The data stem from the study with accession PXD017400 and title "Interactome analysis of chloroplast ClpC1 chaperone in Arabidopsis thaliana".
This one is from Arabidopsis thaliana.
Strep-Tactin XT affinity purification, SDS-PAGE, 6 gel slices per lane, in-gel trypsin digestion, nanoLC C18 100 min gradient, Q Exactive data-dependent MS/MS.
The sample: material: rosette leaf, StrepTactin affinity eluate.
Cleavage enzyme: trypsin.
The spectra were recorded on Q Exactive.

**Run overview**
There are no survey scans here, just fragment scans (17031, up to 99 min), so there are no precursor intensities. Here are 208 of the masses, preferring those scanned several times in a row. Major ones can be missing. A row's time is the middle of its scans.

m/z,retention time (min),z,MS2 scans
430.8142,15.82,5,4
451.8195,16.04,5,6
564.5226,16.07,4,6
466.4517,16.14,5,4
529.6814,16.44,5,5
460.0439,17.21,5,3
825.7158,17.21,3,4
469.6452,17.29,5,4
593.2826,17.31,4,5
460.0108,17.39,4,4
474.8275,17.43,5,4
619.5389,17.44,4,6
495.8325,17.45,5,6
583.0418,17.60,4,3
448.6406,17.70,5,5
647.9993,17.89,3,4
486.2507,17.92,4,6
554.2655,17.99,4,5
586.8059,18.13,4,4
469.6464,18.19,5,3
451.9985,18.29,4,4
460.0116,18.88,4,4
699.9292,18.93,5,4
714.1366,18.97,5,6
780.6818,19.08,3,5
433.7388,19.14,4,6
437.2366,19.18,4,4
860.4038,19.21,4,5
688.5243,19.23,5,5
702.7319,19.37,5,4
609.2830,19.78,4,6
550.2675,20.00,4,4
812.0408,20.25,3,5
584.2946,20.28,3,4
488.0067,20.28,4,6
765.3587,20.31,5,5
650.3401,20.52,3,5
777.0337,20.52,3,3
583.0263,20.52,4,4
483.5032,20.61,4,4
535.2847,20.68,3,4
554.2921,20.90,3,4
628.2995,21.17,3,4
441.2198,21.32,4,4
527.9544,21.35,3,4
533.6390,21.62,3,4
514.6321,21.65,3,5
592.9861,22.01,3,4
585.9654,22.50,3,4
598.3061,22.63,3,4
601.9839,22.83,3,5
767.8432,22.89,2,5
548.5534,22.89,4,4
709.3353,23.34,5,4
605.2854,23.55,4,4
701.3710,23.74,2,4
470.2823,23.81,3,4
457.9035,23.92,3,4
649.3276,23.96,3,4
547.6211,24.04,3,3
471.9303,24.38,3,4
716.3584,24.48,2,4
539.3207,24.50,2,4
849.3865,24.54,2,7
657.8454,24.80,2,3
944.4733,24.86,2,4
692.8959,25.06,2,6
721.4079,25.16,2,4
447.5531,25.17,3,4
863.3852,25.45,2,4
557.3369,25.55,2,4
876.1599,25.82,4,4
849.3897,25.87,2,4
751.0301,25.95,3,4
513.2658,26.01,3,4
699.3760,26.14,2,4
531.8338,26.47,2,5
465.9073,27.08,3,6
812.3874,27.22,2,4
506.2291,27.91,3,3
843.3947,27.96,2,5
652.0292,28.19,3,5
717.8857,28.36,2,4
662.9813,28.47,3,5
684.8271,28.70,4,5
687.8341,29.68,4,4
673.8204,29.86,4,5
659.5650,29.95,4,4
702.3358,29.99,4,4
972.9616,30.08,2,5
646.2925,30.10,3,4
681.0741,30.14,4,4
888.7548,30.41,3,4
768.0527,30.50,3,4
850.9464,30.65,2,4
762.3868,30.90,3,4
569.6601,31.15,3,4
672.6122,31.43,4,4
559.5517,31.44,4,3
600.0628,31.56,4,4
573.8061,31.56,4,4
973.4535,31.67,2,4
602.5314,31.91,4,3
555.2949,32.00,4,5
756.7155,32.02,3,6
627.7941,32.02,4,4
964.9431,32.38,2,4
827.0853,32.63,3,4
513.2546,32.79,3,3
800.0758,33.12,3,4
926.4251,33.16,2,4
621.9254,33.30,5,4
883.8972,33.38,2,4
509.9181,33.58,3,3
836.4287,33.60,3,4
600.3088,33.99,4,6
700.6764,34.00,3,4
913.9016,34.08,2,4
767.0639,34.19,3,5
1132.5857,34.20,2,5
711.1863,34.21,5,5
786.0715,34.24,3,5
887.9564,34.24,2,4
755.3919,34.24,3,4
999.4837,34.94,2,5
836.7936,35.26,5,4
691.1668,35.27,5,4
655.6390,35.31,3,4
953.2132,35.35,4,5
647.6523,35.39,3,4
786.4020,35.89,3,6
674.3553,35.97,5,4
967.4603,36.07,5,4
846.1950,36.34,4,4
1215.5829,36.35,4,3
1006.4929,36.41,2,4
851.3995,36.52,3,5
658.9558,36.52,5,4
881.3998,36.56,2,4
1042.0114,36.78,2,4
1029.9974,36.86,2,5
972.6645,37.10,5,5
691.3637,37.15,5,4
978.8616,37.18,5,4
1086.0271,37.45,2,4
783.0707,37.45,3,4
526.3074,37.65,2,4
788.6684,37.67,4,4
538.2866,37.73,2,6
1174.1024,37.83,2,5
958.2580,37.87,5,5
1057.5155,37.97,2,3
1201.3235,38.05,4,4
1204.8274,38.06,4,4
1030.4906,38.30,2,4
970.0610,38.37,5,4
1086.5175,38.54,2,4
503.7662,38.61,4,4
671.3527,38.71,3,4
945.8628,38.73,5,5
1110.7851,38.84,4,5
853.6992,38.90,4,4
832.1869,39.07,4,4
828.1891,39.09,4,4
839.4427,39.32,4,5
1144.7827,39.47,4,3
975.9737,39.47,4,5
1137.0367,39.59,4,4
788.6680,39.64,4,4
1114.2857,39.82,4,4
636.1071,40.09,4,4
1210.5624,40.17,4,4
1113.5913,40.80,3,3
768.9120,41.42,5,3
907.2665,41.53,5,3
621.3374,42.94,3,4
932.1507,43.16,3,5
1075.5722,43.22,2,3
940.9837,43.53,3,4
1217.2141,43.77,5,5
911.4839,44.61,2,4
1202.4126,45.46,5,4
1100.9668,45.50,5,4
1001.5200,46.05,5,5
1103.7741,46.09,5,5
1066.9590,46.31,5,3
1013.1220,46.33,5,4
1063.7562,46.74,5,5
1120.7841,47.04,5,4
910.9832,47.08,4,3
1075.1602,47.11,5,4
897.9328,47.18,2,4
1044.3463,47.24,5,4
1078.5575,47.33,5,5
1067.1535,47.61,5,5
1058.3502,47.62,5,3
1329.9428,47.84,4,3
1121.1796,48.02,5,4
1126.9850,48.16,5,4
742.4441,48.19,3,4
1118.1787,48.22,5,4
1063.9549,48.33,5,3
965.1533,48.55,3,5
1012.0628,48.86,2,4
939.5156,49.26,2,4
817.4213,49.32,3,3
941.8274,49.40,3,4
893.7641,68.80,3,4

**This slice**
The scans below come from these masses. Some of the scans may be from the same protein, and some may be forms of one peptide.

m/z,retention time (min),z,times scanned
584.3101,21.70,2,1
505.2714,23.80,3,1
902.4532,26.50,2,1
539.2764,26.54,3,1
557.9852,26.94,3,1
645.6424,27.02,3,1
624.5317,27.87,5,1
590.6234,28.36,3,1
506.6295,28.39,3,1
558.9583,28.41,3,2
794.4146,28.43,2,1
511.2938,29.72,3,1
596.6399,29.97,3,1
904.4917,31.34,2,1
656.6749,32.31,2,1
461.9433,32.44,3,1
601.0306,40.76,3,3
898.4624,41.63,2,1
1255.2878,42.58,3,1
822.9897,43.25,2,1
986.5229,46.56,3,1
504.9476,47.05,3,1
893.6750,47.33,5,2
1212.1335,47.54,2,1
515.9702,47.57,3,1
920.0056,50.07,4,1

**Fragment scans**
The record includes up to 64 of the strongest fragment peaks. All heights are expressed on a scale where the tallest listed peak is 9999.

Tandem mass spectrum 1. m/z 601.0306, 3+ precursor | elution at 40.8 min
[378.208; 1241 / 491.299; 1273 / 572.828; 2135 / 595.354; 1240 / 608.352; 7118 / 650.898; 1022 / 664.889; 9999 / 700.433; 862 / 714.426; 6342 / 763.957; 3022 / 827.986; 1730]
First choice: RRALEEILYALVVQK
Estimated confidence: confident
Source protein: Alanine-tRNA ligase, putative (DUF760) (At1g48450, Q9LP80)
Identified fragments:
mz,ion
378.208,b6 2+
491.299,b8 2+ +IL
572.828,b9 2+ +Y
608.352,b10 2+ +A
664.889,b11 2+ +L
714.426,b12 2+ +V
763.957,b13 2+ +V
827.986,b14 2+ +Q
595.354,precursor-NH3 3+

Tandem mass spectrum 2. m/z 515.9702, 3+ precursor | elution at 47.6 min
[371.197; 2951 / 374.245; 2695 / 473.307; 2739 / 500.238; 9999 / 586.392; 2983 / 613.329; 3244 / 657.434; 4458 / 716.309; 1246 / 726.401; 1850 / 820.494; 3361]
First choice: [+57.0215]-ALEEILYALVVQK
Estimated confidence: likely
Source protein: Alanine-tRNA ligase, putative (DUF760) (At1g48450, Q9LP80), if the peptide is right
Identified fragments:
mz,ion
374.245,y3 +VQK
473.307,y4 +V
586.392,y5 +L
657.434,y6 +A
820.494,y7 +Y
371.197,b3 +[+57.0215]-ALE
500.238,b4 +E
613.329,b5 +I
726.401,b6 +L

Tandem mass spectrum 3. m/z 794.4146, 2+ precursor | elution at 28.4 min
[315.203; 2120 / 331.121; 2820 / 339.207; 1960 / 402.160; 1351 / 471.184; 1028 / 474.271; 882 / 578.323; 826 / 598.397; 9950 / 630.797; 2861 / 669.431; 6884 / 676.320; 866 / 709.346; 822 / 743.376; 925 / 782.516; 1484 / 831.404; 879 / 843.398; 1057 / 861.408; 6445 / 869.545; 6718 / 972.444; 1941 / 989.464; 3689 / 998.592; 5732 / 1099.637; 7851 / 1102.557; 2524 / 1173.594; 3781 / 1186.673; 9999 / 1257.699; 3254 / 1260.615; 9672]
First choice: ASGDASTESIAPLQLK
Estimated confidence: confident
Source protein: Alanine-tRNA ligase, putative (DUF760) (At1g48450, Q9LP80)
Identified fragments:
mz,ion
598.397,y5
669.431,y6 +A
782.516,y7 +I
869.545,y8 +S
998.592,y9 +E
1099.637,y10 +T
1186.673,y11 +S
1257.699,y12 +A
331.121,b4
402.160,b5 +A
471.184,b6-H2O
972.444,b11-H2O

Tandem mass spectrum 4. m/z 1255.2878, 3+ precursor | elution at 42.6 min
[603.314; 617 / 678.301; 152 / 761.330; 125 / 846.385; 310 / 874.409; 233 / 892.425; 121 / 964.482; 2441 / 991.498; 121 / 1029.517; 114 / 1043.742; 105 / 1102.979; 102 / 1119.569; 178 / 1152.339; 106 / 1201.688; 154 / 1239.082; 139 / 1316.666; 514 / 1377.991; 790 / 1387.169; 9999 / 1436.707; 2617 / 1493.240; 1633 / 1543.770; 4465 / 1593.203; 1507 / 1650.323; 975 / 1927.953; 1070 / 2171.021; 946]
First choice: FMDANVTLVPSITSSSADPSGRVDTWPTLDGELER
Estimated confidence: probable
Source protein: Alanine-tRNA ligase, putative (DUF760) (At1g48450, Q9LP80)
Identified fragments:
mz,ion
603.314,y5
1029.517,y9
1316.666,y11 +TW
1927.953,y17
964.482,y17 2+
1387.169,y26 2+
1436.707,y27 2+ +V
1493.240,y28 2+ +L
1543.770,y29 2+ +T
1650.323,y31 2+ +NV
678.301,b6
892.425,b8 +TL
991.498,b9 +V
761.330,b7-H2O
874.409,b8-H2O

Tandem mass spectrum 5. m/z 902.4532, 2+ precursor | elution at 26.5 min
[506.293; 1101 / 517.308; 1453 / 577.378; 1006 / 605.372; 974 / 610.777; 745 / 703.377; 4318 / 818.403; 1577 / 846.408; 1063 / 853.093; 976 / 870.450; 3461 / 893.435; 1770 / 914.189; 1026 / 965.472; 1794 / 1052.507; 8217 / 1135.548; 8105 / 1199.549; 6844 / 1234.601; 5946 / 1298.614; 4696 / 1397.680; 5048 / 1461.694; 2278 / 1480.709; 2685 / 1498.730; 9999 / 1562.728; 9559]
First choice: LKTYVM[+15.9949]SFDGETLQR
Estimated confidence: confident
Source protein: Alanine-tRNA ligase, putative (DUF760) (At1g48450, Q9LP80)
Identified fragments:
mz,ion
517.308,y4
703.377,y6 +GE
818.403,y7 +D
965.472,y8 +F
1052.507,y9 +S
1199.549,y10 +M[+15.9949]
1298.614,y11 +V
1461.694,y12 +Y
1562.728,y13 +T
506.293,b4
605.372,b5 +V
1135.548,y10-CH4SO
1397.680,y12-CH4SO
1498.730,y13-CH4SO
577.378,a5

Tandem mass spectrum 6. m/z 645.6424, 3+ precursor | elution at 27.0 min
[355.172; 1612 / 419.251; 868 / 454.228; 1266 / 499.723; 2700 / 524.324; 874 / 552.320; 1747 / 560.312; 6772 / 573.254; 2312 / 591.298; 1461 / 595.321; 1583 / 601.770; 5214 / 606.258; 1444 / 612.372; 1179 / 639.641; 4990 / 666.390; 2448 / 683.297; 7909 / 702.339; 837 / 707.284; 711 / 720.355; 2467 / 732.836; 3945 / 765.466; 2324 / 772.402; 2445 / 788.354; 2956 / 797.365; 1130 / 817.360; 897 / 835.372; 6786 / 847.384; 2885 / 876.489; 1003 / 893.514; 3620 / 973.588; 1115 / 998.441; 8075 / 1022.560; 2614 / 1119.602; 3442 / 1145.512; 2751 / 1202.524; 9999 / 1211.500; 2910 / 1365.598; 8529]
First choice: QLTQVYGFYDEC[+57.0215]QRK
Estimated confidence: confident
Source protein: Phytochrome-associated serine/threonine-protein phosphatase 1 (FYPP1, Q9SX52) (or a close relative)
Identified fragments:
mz,ion
591.298,y4
720.355,y5 +E
835.372,y6 +D
998.441,y7 +Y
499.723,y7 2+
1145.512,y8 +F
573.254,y8 2+
1202.524,y9 +G
601.770,y9 2+
1365.598,y10 +Y
683.297,y10 2+
732.836,y11 2+ +V
847.384,y13 2+ +TQ
702.339,y5-H2O
817.360,y6-H2O
788.354,y12-NH3 2+
454.228,b4-NH3
552.320,b5-H2O
772.402,b7-H2O
639.641,precursor-H2O 3+

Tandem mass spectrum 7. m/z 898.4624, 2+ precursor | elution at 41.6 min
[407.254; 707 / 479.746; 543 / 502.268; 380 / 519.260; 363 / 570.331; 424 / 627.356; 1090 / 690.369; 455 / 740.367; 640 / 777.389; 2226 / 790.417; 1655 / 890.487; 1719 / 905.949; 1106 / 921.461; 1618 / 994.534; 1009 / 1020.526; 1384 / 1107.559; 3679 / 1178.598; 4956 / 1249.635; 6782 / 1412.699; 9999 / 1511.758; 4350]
First choice: VGQVYAASVMYGYFLK
Estimated confidence: confident
Source protein: Alanine-tRNA ligase, putative (DUF760) (At1g48450, Q9LP80)
Identified fragments:
mz,ion
570.331,y4
627.356,y5 +G
790.417,y6 +Y
921.461,y7 +M
1020.526,y8 +V
1107.559,y9 +S
1178.598,y10 +A
1249.635,y11 +A
1412.699,y12 +Y
1511.758,y13 +V

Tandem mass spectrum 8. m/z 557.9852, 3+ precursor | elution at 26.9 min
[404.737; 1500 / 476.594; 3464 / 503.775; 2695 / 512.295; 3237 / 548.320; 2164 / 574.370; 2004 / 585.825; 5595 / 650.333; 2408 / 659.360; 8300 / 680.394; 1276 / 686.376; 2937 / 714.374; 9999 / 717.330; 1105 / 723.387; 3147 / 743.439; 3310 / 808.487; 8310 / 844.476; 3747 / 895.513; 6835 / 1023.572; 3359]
First choice: LLQFFQSPHASLRK
Estimated confidence: confident
Source protein: Transportin-1 (TRN1, Q8H0U4)
Identified fragments:
mz,ion
574.370,y5
808.487,y7 +PH
895.513,y8 +S
1023.572,y9 +Q
512.295,y9 2+
585.825,y10 2+ +F
659.360,y11 2+ +F
723.387,y12 2+ +Q
503.775,y9-NH3 2+
714.374,y12-H2O 2+

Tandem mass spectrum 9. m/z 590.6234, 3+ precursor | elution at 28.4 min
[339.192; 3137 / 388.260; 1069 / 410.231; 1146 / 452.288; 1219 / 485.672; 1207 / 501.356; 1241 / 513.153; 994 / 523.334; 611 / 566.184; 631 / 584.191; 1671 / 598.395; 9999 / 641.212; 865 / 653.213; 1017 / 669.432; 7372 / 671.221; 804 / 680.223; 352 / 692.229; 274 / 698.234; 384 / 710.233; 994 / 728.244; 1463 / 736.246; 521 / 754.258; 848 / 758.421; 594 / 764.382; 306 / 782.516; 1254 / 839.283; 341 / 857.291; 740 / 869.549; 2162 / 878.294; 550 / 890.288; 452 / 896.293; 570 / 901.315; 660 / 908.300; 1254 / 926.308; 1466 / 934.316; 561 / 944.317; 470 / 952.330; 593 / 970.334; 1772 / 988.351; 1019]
First choice: ASASGDASTESIAPLQLK with an aluminium ion in place of three protons (+23.958 Da) (unlocalised)
Estimated confidence: possible
Source protein: Alanine-tRNA ligase, putative (DUF760) (At1g48450, Q9LP80), if the peptide is right
Identified fragments:
mz,ion
388.260,y3 +QLK
598.395,y5 +PL
669.432,y6 +A
782.516,y7 +I
869.549,y8 +S
513.153,b6
584.191,b7 +A
671.221,b8 +S
901.315,b10 +TE
988.351,b11 +S
566.184,b7-H2O
653.213,b8-H2O
754.258,b9-H2O
970.334,b11-H2O
452.288,int. PLQL

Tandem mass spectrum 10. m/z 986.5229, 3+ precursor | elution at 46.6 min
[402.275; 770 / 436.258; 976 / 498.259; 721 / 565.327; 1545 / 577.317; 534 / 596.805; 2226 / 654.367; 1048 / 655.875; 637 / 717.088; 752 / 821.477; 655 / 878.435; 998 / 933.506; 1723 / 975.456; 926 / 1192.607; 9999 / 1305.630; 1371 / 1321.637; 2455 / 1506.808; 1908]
First choice: FAPQPIPESALLTASLEPTNEWYAIAK
Estimated confidence: possible
Source protein: GDP-L-fucose synthase 1 (GER1, O49213), if the peptide is right
Identified fragments:
mz,ion
402.275,y4
565.327,y5 +Y
1192.607,y10
596.805,y10 2+
1321.637,y11 +E
654.367,b6
1506.808,b15-NH3
436.258,int. PQPI
498.259,int. PESAL

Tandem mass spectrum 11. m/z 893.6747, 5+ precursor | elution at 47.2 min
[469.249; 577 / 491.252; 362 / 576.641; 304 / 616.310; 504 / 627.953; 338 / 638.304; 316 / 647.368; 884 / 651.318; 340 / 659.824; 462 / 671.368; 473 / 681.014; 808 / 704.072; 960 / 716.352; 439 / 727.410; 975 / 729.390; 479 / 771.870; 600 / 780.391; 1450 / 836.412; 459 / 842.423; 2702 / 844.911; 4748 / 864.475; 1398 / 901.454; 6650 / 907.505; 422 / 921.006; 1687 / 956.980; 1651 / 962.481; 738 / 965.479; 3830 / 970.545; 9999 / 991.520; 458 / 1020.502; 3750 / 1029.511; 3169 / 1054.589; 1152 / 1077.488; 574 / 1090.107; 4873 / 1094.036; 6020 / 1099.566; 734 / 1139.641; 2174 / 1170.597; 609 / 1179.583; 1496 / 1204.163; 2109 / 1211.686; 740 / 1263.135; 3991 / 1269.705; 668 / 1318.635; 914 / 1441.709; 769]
First choice: SPVGQFLSQILVSHPHLVPAAVEQQLEQLQIDRDAEEQSK
Estimated confidence: probable
Source protein: Alanine-tRNA ligase, putative (DUF760) (At1g48450, Q9LP80)
Identified fragments:
mz,ion
491.252,y4
1077.488,y9
1318.635,y11 +QI
659.824,y11 2+
716.352,y12 2+ +L
780.391,y13 2+ +Q
844.911,y14 2+ +E
901.454,y15 2+ +L
965.479,y16 2+ +Q
1029.511,y17 2+ +Q
1094.036,y18 2+ +E
1263.135,y22 2+
842.423,y22 3+
469.249,b5
616.310,b6 +F
729.390,b7 +L
1269.705,b12
864.475,b16 2+
576.641,b16 3+
921.006,b17 2+ +L
970.545,b18 2+ +V
647.368,b18 3+
1054.589,b20 2+ +PA
1090.107,b21 2+ +A
1139.641,b22 2+ +V
1204.163,b23 2+ +E
771.870,y13-NH3 2+
956.980,y16-NH3 2+
1020.502,y17-H2O 2+

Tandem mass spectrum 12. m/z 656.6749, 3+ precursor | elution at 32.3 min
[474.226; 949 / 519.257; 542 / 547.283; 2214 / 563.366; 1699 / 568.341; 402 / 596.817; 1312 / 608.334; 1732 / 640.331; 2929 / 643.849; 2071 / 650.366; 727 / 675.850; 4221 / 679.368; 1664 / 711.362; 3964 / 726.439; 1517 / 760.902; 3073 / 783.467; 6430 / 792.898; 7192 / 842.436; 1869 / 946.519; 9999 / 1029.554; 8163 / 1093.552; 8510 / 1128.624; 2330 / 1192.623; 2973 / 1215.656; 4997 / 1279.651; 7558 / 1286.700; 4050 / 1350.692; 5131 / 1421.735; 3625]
Relative to scan 7, the neutral mass is about 172.09 Da heavier. Moved by the same mass: scan 7's y7 to 1093.552 (y8 here), y8 to 1192.623 (y9 here), y9 to 1279.651 (y10 here), y10 to 1350.692 (y11 here), y11 to 1421.735 (y12 here).
First choice: VGQVYAASVM[+15.9949]YGYFLKR
Estimated confidence: confident
Source protein: Alanine-tRNA ligase, putative (DUF760) (At1g48450, Q9LP80)
Identified fragments:
mz,ion
563.366,y4
726.439,y5 +Y
946.519,y7 +YG
1093.552,y8 +M[+15.9949]
1192.623,y9 +V
596.817,y9 2+
1279.651,y10 +S
640.331,y10 2+
1350.692,y11 +A
675.850,y11 2+
1421.735,y12 +A
711.362,y12 2+
792.898,y13 2+ +Y
842.436,y14 2+ +V
547.283,b5
1029.554,y8-CH4SO
1128.624,y9-CH4SO
1215.656,y10-CH4SO
608.334,y10-CH4SO 2+
1286.700,y11-CH4SO
643.849,y11-CH4SO 2+
679.368,y12-CH4SO 2+
760.902,y13-CH4SO 2+

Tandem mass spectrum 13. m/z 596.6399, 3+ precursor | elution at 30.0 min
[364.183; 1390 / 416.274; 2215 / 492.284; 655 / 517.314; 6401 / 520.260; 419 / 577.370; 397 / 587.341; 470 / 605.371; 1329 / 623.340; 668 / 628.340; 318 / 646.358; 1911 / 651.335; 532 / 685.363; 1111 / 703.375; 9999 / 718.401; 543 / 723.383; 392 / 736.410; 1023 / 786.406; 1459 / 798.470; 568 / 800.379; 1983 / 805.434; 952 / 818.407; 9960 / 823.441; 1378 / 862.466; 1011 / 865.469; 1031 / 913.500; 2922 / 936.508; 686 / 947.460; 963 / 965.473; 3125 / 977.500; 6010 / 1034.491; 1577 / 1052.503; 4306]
Against scan 5, this peptide measures about 15.99 Da lighter. Recurring here: scan 5's b5, y4, y6, y7, y8 and y9.
First choice: LKTYVMSFDGETLQR
Estimated confidence: confident
Source protein: Alanine-tRNA ligase, putative (DUF760) (At1g48450, Q9LP80)
Identified fragments:
mz,ion
517.314,y4
646.358,y5 +E
703.375,y6 +G
818.407,y7 +D
965.473,y8 +F
1052.503,y9 +S
605.371,b5
736.410,b6 +M
823.441,b7 +S
628.340,y5-H2O
685.363,y6-H2O
947.460,y8-H2O
1034.491,y9-H2O
718.401,b6-H2O
805.434,b7-H2O
577.370,a5
492.284,int. KTYV

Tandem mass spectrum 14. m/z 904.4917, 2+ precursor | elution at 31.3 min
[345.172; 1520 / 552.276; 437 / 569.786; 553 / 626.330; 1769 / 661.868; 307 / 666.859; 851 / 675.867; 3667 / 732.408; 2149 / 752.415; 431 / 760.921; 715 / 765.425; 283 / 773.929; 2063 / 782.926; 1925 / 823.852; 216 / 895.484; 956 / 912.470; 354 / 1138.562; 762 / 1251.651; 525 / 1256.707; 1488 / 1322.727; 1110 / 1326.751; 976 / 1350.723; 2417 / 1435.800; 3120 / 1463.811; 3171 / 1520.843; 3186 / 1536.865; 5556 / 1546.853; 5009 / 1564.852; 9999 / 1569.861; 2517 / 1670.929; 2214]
First choice: HTEALFGRPEIVITPQ
Estimated confidence: confident
Source protein: Alanine-tRNA ligase, putative (DUF760) (At1g48450, Q9LP80)
Identified fragments:
mz,ion
345.172,y3 +TPQ
1256.707,y11
1569.861,y14 +EAL
1670.929,y15 +T
552.276,b5
912.470,b8 +FGR
1138.562,b10 +PE
569.786,b10 2+
1251.651,b11 +I
626.330,b11 2+
1350.723,b12 +V
675.867,b12 2+
1463.811,b13 +I
732.408,b13 2+
1564.852,b14 +T
782.926,b14 2+
666.859,b12-H2O 2+
1546.853,b14-H2O
773.929,b14-H2O 2+
1322.727,a12
1435.800,a13
1536.865,a14
895.484,precursor-H2O 2+

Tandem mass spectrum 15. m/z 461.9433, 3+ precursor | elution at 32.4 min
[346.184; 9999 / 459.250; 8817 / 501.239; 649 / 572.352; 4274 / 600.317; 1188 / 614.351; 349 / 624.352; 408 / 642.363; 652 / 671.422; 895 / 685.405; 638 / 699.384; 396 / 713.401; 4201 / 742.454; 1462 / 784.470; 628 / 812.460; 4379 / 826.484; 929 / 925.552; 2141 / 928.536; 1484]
First choice: LVDKWAVLIGGGR
Estimated confidence: confident
Source protein: Nicotinate-nucleotide pyrophosphorylase [carboxylating], chloroplastic (QPT, Q9ZU32)
Identified fragments:
mz,ion
346.184,y4
572.352,y6 +LI
671.422,y7 +V
742.454,y8 +A
928.536,y9 +W
642.363,b5
713.401,b6 +A
812.460,b7 +V
925.552,b8 +L
624.352,b5-H2O
685.405,a6
784.470,a7

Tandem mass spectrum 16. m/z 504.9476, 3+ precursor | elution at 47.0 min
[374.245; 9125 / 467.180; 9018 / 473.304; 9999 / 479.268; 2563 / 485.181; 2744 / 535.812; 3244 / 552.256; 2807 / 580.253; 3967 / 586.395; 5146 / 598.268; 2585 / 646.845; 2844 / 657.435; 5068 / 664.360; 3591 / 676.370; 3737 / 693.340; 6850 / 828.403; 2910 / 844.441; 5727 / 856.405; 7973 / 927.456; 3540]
First choice: ALEEILYALVVQK plus an aluminium ion in place of three protons (+23.958 Da), site not determined
Estimated confidence: probable
Source protein: Alanine-tRNA ligase, putative (DUF760) (At1g48450, Q9LP80)
Identified fragments:
mz,ion
374.245,y3 +VQK
473.304,y4 +V
586.395,y5 +L
657.435,y6 +A
467.180,b4
580.253,b5 +I
693.340,b6 +L
856.405,b7 +Y
927.456,b8 +A

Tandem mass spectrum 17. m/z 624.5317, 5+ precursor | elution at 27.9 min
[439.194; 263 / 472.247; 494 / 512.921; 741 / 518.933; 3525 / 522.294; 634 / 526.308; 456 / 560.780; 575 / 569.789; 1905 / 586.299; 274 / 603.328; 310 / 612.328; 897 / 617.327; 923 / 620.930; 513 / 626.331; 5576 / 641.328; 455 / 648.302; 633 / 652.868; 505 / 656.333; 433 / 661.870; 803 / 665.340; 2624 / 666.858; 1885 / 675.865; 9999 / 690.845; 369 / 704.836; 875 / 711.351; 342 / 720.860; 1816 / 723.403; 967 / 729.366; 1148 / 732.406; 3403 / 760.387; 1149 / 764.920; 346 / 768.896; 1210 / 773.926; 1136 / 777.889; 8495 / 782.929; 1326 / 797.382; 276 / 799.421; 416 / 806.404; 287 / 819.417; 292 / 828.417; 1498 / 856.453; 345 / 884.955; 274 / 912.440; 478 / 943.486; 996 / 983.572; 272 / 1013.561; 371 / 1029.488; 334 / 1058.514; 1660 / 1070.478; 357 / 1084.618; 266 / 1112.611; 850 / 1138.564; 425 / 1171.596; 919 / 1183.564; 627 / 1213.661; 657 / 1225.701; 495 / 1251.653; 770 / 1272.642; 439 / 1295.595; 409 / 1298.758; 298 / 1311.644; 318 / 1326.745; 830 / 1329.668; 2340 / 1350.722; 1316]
Against scan 14, this peptide measures about 1310.65 Da heavier. Recurring here: scan 14's b10, b10 2+, b11, b11 2+, b12, b12 2+, b13 2+ and b14 2+.
First choice: HTEALFGRPEIVITPQGTIDSSKDEHIK
Estimated confidence: confident
Source protein: Alanine-tRNA ligase, putative (DUF760) (At1g48450, Q9LP80)
Identified fragments:
mz,ion
641.328,y5
856.453,y7 +SK
943.486,y8 +S
472.247,y8 2+
1058.514,y9 +D
1171.596,y10 +I
586.299,y10 2+
1272.642,y11 +T
1329.668,y12 +G
665.340,y12 2+
729.366,y13 2+ +Q
777.889,y14 2+ +P
518.933,y14 3+
828.417,y15 2+ +T
884.955,y16 2+ +I
439.194,b4
1138.564,b10
569.789,b10 2+
1251.653,b11 +I
626.331,b11 2+
1350.722,b12 +V
675.865,b12 2+
732.406,b13 2+ +I
782.929,b14 2+ +T
522.294,b14 3+
1311.644,y12-H2O
656.333,y12-H2O 2+
720.860,y13-NH3 2+
768.896,y14-H2O 2+
819.417,y15-H2O 2+
560.780,b10-H2O 2+
617.327,b11-H2O 2+
666.858,b12-H2O 2+
723.403,b13-H2O 2+
773.926,b14-H2O 2+
620.930,precursor-H2O 5+

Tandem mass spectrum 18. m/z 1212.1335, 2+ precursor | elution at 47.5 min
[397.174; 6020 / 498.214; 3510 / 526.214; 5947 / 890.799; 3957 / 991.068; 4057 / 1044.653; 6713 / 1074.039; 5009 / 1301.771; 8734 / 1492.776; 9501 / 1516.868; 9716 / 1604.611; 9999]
First choice: [-17.0265]-QADVESFFSQEKPVYVILAAAK
Estimated confidence: possible
Source protein: GDP-L-fucose synthase 1 (GER1, O49213), if the peptide is right
Identified fragments:
mz,ion
1044.653,y10
1301.771,y12 +EK
1516.868,y14 +SQ
397.174,b4
526.214,b5 +E

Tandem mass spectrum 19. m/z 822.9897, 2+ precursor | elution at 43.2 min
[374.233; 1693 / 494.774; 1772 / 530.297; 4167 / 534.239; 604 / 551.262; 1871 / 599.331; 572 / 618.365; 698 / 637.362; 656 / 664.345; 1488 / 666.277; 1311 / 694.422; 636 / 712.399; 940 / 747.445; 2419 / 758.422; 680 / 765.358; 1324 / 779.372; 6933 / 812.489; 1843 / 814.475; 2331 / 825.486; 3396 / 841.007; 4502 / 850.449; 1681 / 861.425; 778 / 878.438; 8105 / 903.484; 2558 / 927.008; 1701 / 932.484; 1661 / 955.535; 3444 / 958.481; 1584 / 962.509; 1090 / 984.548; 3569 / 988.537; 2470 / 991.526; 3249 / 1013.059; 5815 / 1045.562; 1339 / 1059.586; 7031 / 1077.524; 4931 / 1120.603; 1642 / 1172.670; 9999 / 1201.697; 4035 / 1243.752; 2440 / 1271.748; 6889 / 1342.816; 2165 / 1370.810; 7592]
Compared with scan 16, this peptide measures about 132.14 Da heavier. Moved by the same mass: that scan's b5 to 712.399 (b6 here), b6 to 825.486 (b7 here), b7 to 988.537 (b8 here), b8 to 1059.586 (b9 here).
First choice: RALEEILYALVVQK
Estimated confidence: confident
Source protein: Alanine-tRNA ligase, putative (DUF760) (At1g48450, Q9LP80)
Identified fragments:
mz,ion
712.399,b6
825.486,b7 +L
988.537,b8 +Y
494.774,b8 2+
1059.586,b9 +A
530.297,b9 2+
1172.670,b10 +L
1271.748,b11 +V
1370.810,b12 +V
1243.752,a11
1342.816,a12
814.475,precursor-NH3 2+

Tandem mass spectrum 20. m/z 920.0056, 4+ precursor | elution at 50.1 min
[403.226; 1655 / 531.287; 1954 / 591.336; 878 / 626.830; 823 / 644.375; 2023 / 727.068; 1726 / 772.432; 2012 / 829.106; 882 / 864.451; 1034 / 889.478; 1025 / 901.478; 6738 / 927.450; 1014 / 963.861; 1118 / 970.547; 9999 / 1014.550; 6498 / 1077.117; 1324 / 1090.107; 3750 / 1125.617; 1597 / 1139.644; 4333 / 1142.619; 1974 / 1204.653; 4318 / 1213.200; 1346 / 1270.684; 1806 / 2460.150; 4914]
Compared with scan 11, the neutral mass is about 787.34 Da lighter. Shared peaks include scan 11's b18 2+, b21 2+ and b22 2+. Shifted by that mass: scan 11's y11 to 531.287 (y4 here).
First choice: SPVGQFLSQILVSHPHLVPAAVEQQLEQLQIDR
Estimated confidence: probable
Source protein: Alanine-tRNA ligase, putative (DUF760) (At1g48450, Q9LP80)
Identified fragments:
mz,ion
403.226,y3 +IDR
531.287,y4 +Q
644.375,y5 +L
772.432,y6 +Q
901.478,y7 +E
1014.550,y8 +L
1142.619,y9 +Q
1270.684,y10 +Q
1204.653,y21 2+
864.451,b16 2+
970.547,b18 2+ +LV
1090.107,b21 2+ +PAA
727.068,b21 3+
1139.644,b22 2+ +V
626.830,y10-H2O 2+
927.450,b9-NH3

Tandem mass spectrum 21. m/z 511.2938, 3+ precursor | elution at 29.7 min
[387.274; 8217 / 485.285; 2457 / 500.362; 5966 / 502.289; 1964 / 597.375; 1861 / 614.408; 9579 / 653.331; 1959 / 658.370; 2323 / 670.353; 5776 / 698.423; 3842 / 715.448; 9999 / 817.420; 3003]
First choice: KLQDQGFTNLVLR
Estimated confidence: probable
Source protein: Putative GDP-L-fucose synthase 2 (GER2, Q9LMU0)
Identified fragments:
mz,ion
387.274,y3 +VLR
500.362,y4 +L
614.408,y5 +N
715.448,y6 +T
670.353,b6
817.420,b7 +F
597.375,y5-NH3
698.423,y6-NH3
653.331,b6-NH3

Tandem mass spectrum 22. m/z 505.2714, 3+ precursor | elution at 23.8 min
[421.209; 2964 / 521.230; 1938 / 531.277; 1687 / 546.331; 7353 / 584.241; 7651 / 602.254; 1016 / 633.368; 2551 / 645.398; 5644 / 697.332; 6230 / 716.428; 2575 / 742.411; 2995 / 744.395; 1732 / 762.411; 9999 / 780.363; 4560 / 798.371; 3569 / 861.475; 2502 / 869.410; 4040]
First choice: NRTD[-18.0106]DLTAVAQISK
Estimated confidence: unlikely
Also possible: NRTDD[-18.0106]LTAVAQISK (unlikely); NRT[-18.0106]DDLTAVAQISK (unlikely)
Source protein: Alanine-tRNA ligase, putative (DUF760) (At1g48450, Q9LP80), if the peptide is right
Identified fragments, taking the likeliest candidate:
mz,ion
546.331,y5
645.398,y6 +V
716.428,y7 +A
584.241,b5
697.332,b6 +L
798.371,b7 +T
869.410,b8 +A
780.363,b7-H2O

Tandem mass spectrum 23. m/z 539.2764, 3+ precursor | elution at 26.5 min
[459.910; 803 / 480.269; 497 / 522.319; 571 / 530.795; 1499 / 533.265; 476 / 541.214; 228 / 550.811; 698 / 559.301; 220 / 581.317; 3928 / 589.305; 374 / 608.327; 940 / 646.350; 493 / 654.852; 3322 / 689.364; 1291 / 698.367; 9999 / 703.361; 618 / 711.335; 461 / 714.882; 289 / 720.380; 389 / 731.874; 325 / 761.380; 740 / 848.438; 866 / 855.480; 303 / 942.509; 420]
First choice: GYSFTTSAEREIVR
Estimated confidence: probable
Source protein: Actin-11 (ACT11, P53496)
Identified fragments:
mz,ion
480.269,y8 2+
530.795,y9 2+ +T
581.317,y10 2+ +T
654.852,y11 2+ +F
698.367,y12 2+ +S
855.480,y7-NH3
942.509,y8-NH3
689.364,y12-H2O 2+

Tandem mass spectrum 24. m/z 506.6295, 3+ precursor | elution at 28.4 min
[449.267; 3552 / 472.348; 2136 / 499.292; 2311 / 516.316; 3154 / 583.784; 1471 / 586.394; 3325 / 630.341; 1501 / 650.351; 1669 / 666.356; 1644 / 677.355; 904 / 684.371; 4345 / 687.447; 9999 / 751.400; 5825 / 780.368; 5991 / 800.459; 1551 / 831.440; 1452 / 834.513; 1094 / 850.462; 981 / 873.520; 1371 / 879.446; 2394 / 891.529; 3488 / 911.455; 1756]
First choice: KLQEQGFTNLVLK
Estimated confidence: confident
Source protein: GDP-L-fucose synthase 1 (GER1, O49213)
Identified fragments:
mz,ion
472.348,y4
586.394,y5 +N
687.447,y6 +T
834.513,y7 +F
891.529,y8 +G
499.292,b4
684.371,b6 +QG
831.440,b7 +F
873.520,y8-H2O
630.341,y11-NH3 2+
666.356,b6-H2O

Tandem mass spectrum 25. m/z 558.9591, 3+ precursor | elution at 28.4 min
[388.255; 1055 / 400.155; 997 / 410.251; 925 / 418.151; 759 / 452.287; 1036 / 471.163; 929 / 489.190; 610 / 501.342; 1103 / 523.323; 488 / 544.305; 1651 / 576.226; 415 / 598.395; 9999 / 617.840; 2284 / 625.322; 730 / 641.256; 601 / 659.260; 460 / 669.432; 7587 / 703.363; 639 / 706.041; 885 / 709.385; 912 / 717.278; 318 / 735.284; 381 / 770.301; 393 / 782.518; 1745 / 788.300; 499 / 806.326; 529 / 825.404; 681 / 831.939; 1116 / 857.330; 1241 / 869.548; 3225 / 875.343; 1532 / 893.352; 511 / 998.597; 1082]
Relative to scan 3, this peptide measures about 87.04 Da heavier. The peaks in common include that scan's y5, y6, y7, y8 and y9. Moved by the same mass: that scan's b4 to 418.151 (b5 here), b5 to 489.190 (b6 here).
First choice: SASGDASTESIAPLQLK
Estimated confidence: confident
Source protein: Alanine-tRNA ligase, putative (DUF760) (At1g48450, Q9LP80)
Identified fragments:
mz,ion
388.255,y3 +QLK
501.342,y4 +L
598.395,y5 +P
669.432,y6 +A
782.518,y7 +I
869.548,y8 +S
998.597,y9 +E
418.151,b5
489.190,b6 +A
576.226,b7 +S
806.326,b9 +TE
893.352,b10 +S
659.260,b8-H2O
788.300,b9-H2O
875.343,b10-H2O
452.287,int. PLQL

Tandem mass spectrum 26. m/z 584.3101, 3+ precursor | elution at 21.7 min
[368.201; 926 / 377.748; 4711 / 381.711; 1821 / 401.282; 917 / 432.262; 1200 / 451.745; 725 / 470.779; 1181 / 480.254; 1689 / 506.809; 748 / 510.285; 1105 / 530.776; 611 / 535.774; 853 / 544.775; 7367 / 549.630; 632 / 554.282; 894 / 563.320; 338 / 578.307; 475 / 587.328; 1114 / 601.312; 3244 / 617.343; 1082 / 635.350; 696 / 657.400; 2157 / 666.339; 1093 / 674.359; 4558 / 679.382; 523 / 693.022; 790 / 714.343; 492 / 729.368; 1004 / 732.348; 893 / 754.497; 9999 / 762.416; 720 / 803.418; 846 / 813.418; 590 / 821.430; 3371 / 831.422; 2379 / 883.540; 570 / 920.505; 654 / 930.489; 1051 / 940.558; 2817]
First choice: SASSKPSSVVFGNAAVSR
Estimated confidence: probable
Source protein: Aspartyl protease family protein 2 (APF2, Q9LNJ3)
Identified fragments:
mz,ion
432.262,y4
617.343,y6 +NA
674.359,y7 +G
821.430,y8 +F
920.505,y9 +V
510.285,y10 2+ +V
732.348,b8
831.422,b9 +V
930.489,b10 +V
803.418,y8-H2O
451.745,y9-H2O 2+
714.343,b8-H2O
813.418,b9-H2O
530.776,b11-NH3 2+
578.307,precursor-H2O 3+

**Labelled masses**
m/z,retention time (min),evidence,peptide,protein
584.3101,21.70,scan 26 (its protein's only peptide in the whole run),SASSKPSSVVFGNAAVSR,APF2 (rests on one peptide)
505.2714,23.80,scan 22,NRTD[-18.0106]DLTAVAQISK (only a guess),"Alanine-tRNA ligase, putative (DUF760) (Q9LP80), if the peptide is right"
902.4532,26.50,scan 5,LKTYVM[+15.9949]SFDGETLQR,"Alanine-tRNA ligase, putative (DUF760) (Q9LP80)"
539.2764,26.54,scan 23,GYSFTTSAEREIVR,ACT11
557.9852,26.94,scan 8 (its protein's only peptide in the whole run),LLQFFQSPHASLRK,TRN1 (rests on one peptide)
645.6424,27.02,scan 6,QLTQVYGFYDEC[+57.0215]QRK,FYPP1 (or a close relative)
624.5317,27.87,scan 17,HTEALFGRPEIVITPQGTIDSSKDEHIK,"Alanine-tRNA ligase, putative (DUF760) (Q9LP80)"
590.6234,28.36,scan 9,ASASGDASTESIAPLQLK with an aluminium ion in place of three protons (+23.958 Da) (unlocalised) (only a guess),"Alanine-tRNA ligase, putative (DUF760) (Q9LP80), if the peptide is right"
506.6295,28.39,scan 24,KLQEQGFTNLVLK,GER1
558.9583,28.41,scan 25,SASGDASTESIAPLQLK,"Alanine-tRNA ligase, putative (DUF760) (Q9LP80)"
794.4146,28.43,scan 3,ASGDASTESIAPLQLK,"Alanine-tRNA ligase, putative (DUF760) (Q9LP80)"
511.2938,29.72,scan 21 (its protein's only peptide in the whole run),KLQDQGFTNLVLR,GER2 (rests on one peptide)
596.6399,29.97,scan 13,LKTYVMSFDGETLQR,"Alanine-tRNA ligase, putative (DUF760) (Q9LP80)"
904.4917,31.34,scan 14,HTEALFGRPEIVITPQ,"Alanine-tRNA ligase, putative (DUF760) (Q9LP80)"
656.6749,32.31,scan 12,VGQVYAASVM[+15.9949]YGYFLKR,"Alanine-tRNA ligase, putative (DUF760) (Q9LP80)"
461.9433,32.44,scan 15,LVDKWAVLIGGGR,QPT
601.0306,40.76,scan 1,RRALEEILYALVVQK,"Alanine-tRNA ligase, putative (DUF760) (Q9LP80)"
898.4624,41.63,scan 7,VGQVYAASVMYGYFLK,"Alanine-tRNA ligase, putative (DUF760) (Q9LP80)"
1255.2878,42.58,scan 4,FMDANVTLVPSITSSSADPSGRVDTWPTLDGELER,"Alanine-tRNA ligase, putative (DUF760) (Q9LP80)"
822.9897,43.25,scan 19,RALEEILYALVVQK,"Alanine-tRNA ligase, putative (DUF760) (Q9LP80)"
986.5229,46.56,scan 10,FAPQPIPESALLTASLEPTNEWYAIAK (uncertain),"GER1, if the peptide is right"
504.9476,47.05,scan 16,ALEEILYALVVQK with an aluminium ion in place of three protons (+23.958 Da) (unlocalised),"Alanine-tRNA ligase, putative (DUF760) (Q9LP80)"
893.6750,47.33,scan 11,SPVGQFLSQILVSHPHLVPAAVEQQLEQLQIDRDAEEQSK,"Alanine-tRNA ligase, putative (DUF760) (Q9LP80)"
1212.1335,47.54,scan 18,[-17.0265]-QADVESFFSQEKPVYVILAAAK (uncertain),"GER1, if the peptide is right"
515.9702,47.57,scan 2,[+57.0215]-ALEEILYALVVQK (uncertain),"Alanine-tRNA ligase, putative (DUF760) (Q9LP80), if the peptide is right"
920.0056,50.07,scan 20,SPVGQFLSQILVSHPHLVPAAVEQQLEQLQIDR,"Alanine-tRNA ligase, putative (DUF760) (Q9LP80)"

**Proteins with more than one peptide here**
- Scans 1, 3, 4, 5, 7, 11, 12, 13, 14, 16, 17, 19, 20 and 25: 13 peptides of Alanine-tRNA ligase, putative (DUF760) (At1g48450, Q9LP80). These scans cover residues 73-129, 154-203, 239-255, 330-344 and 360-387 of its 423 residues. Scans 2, 9 and 22 may belong here too.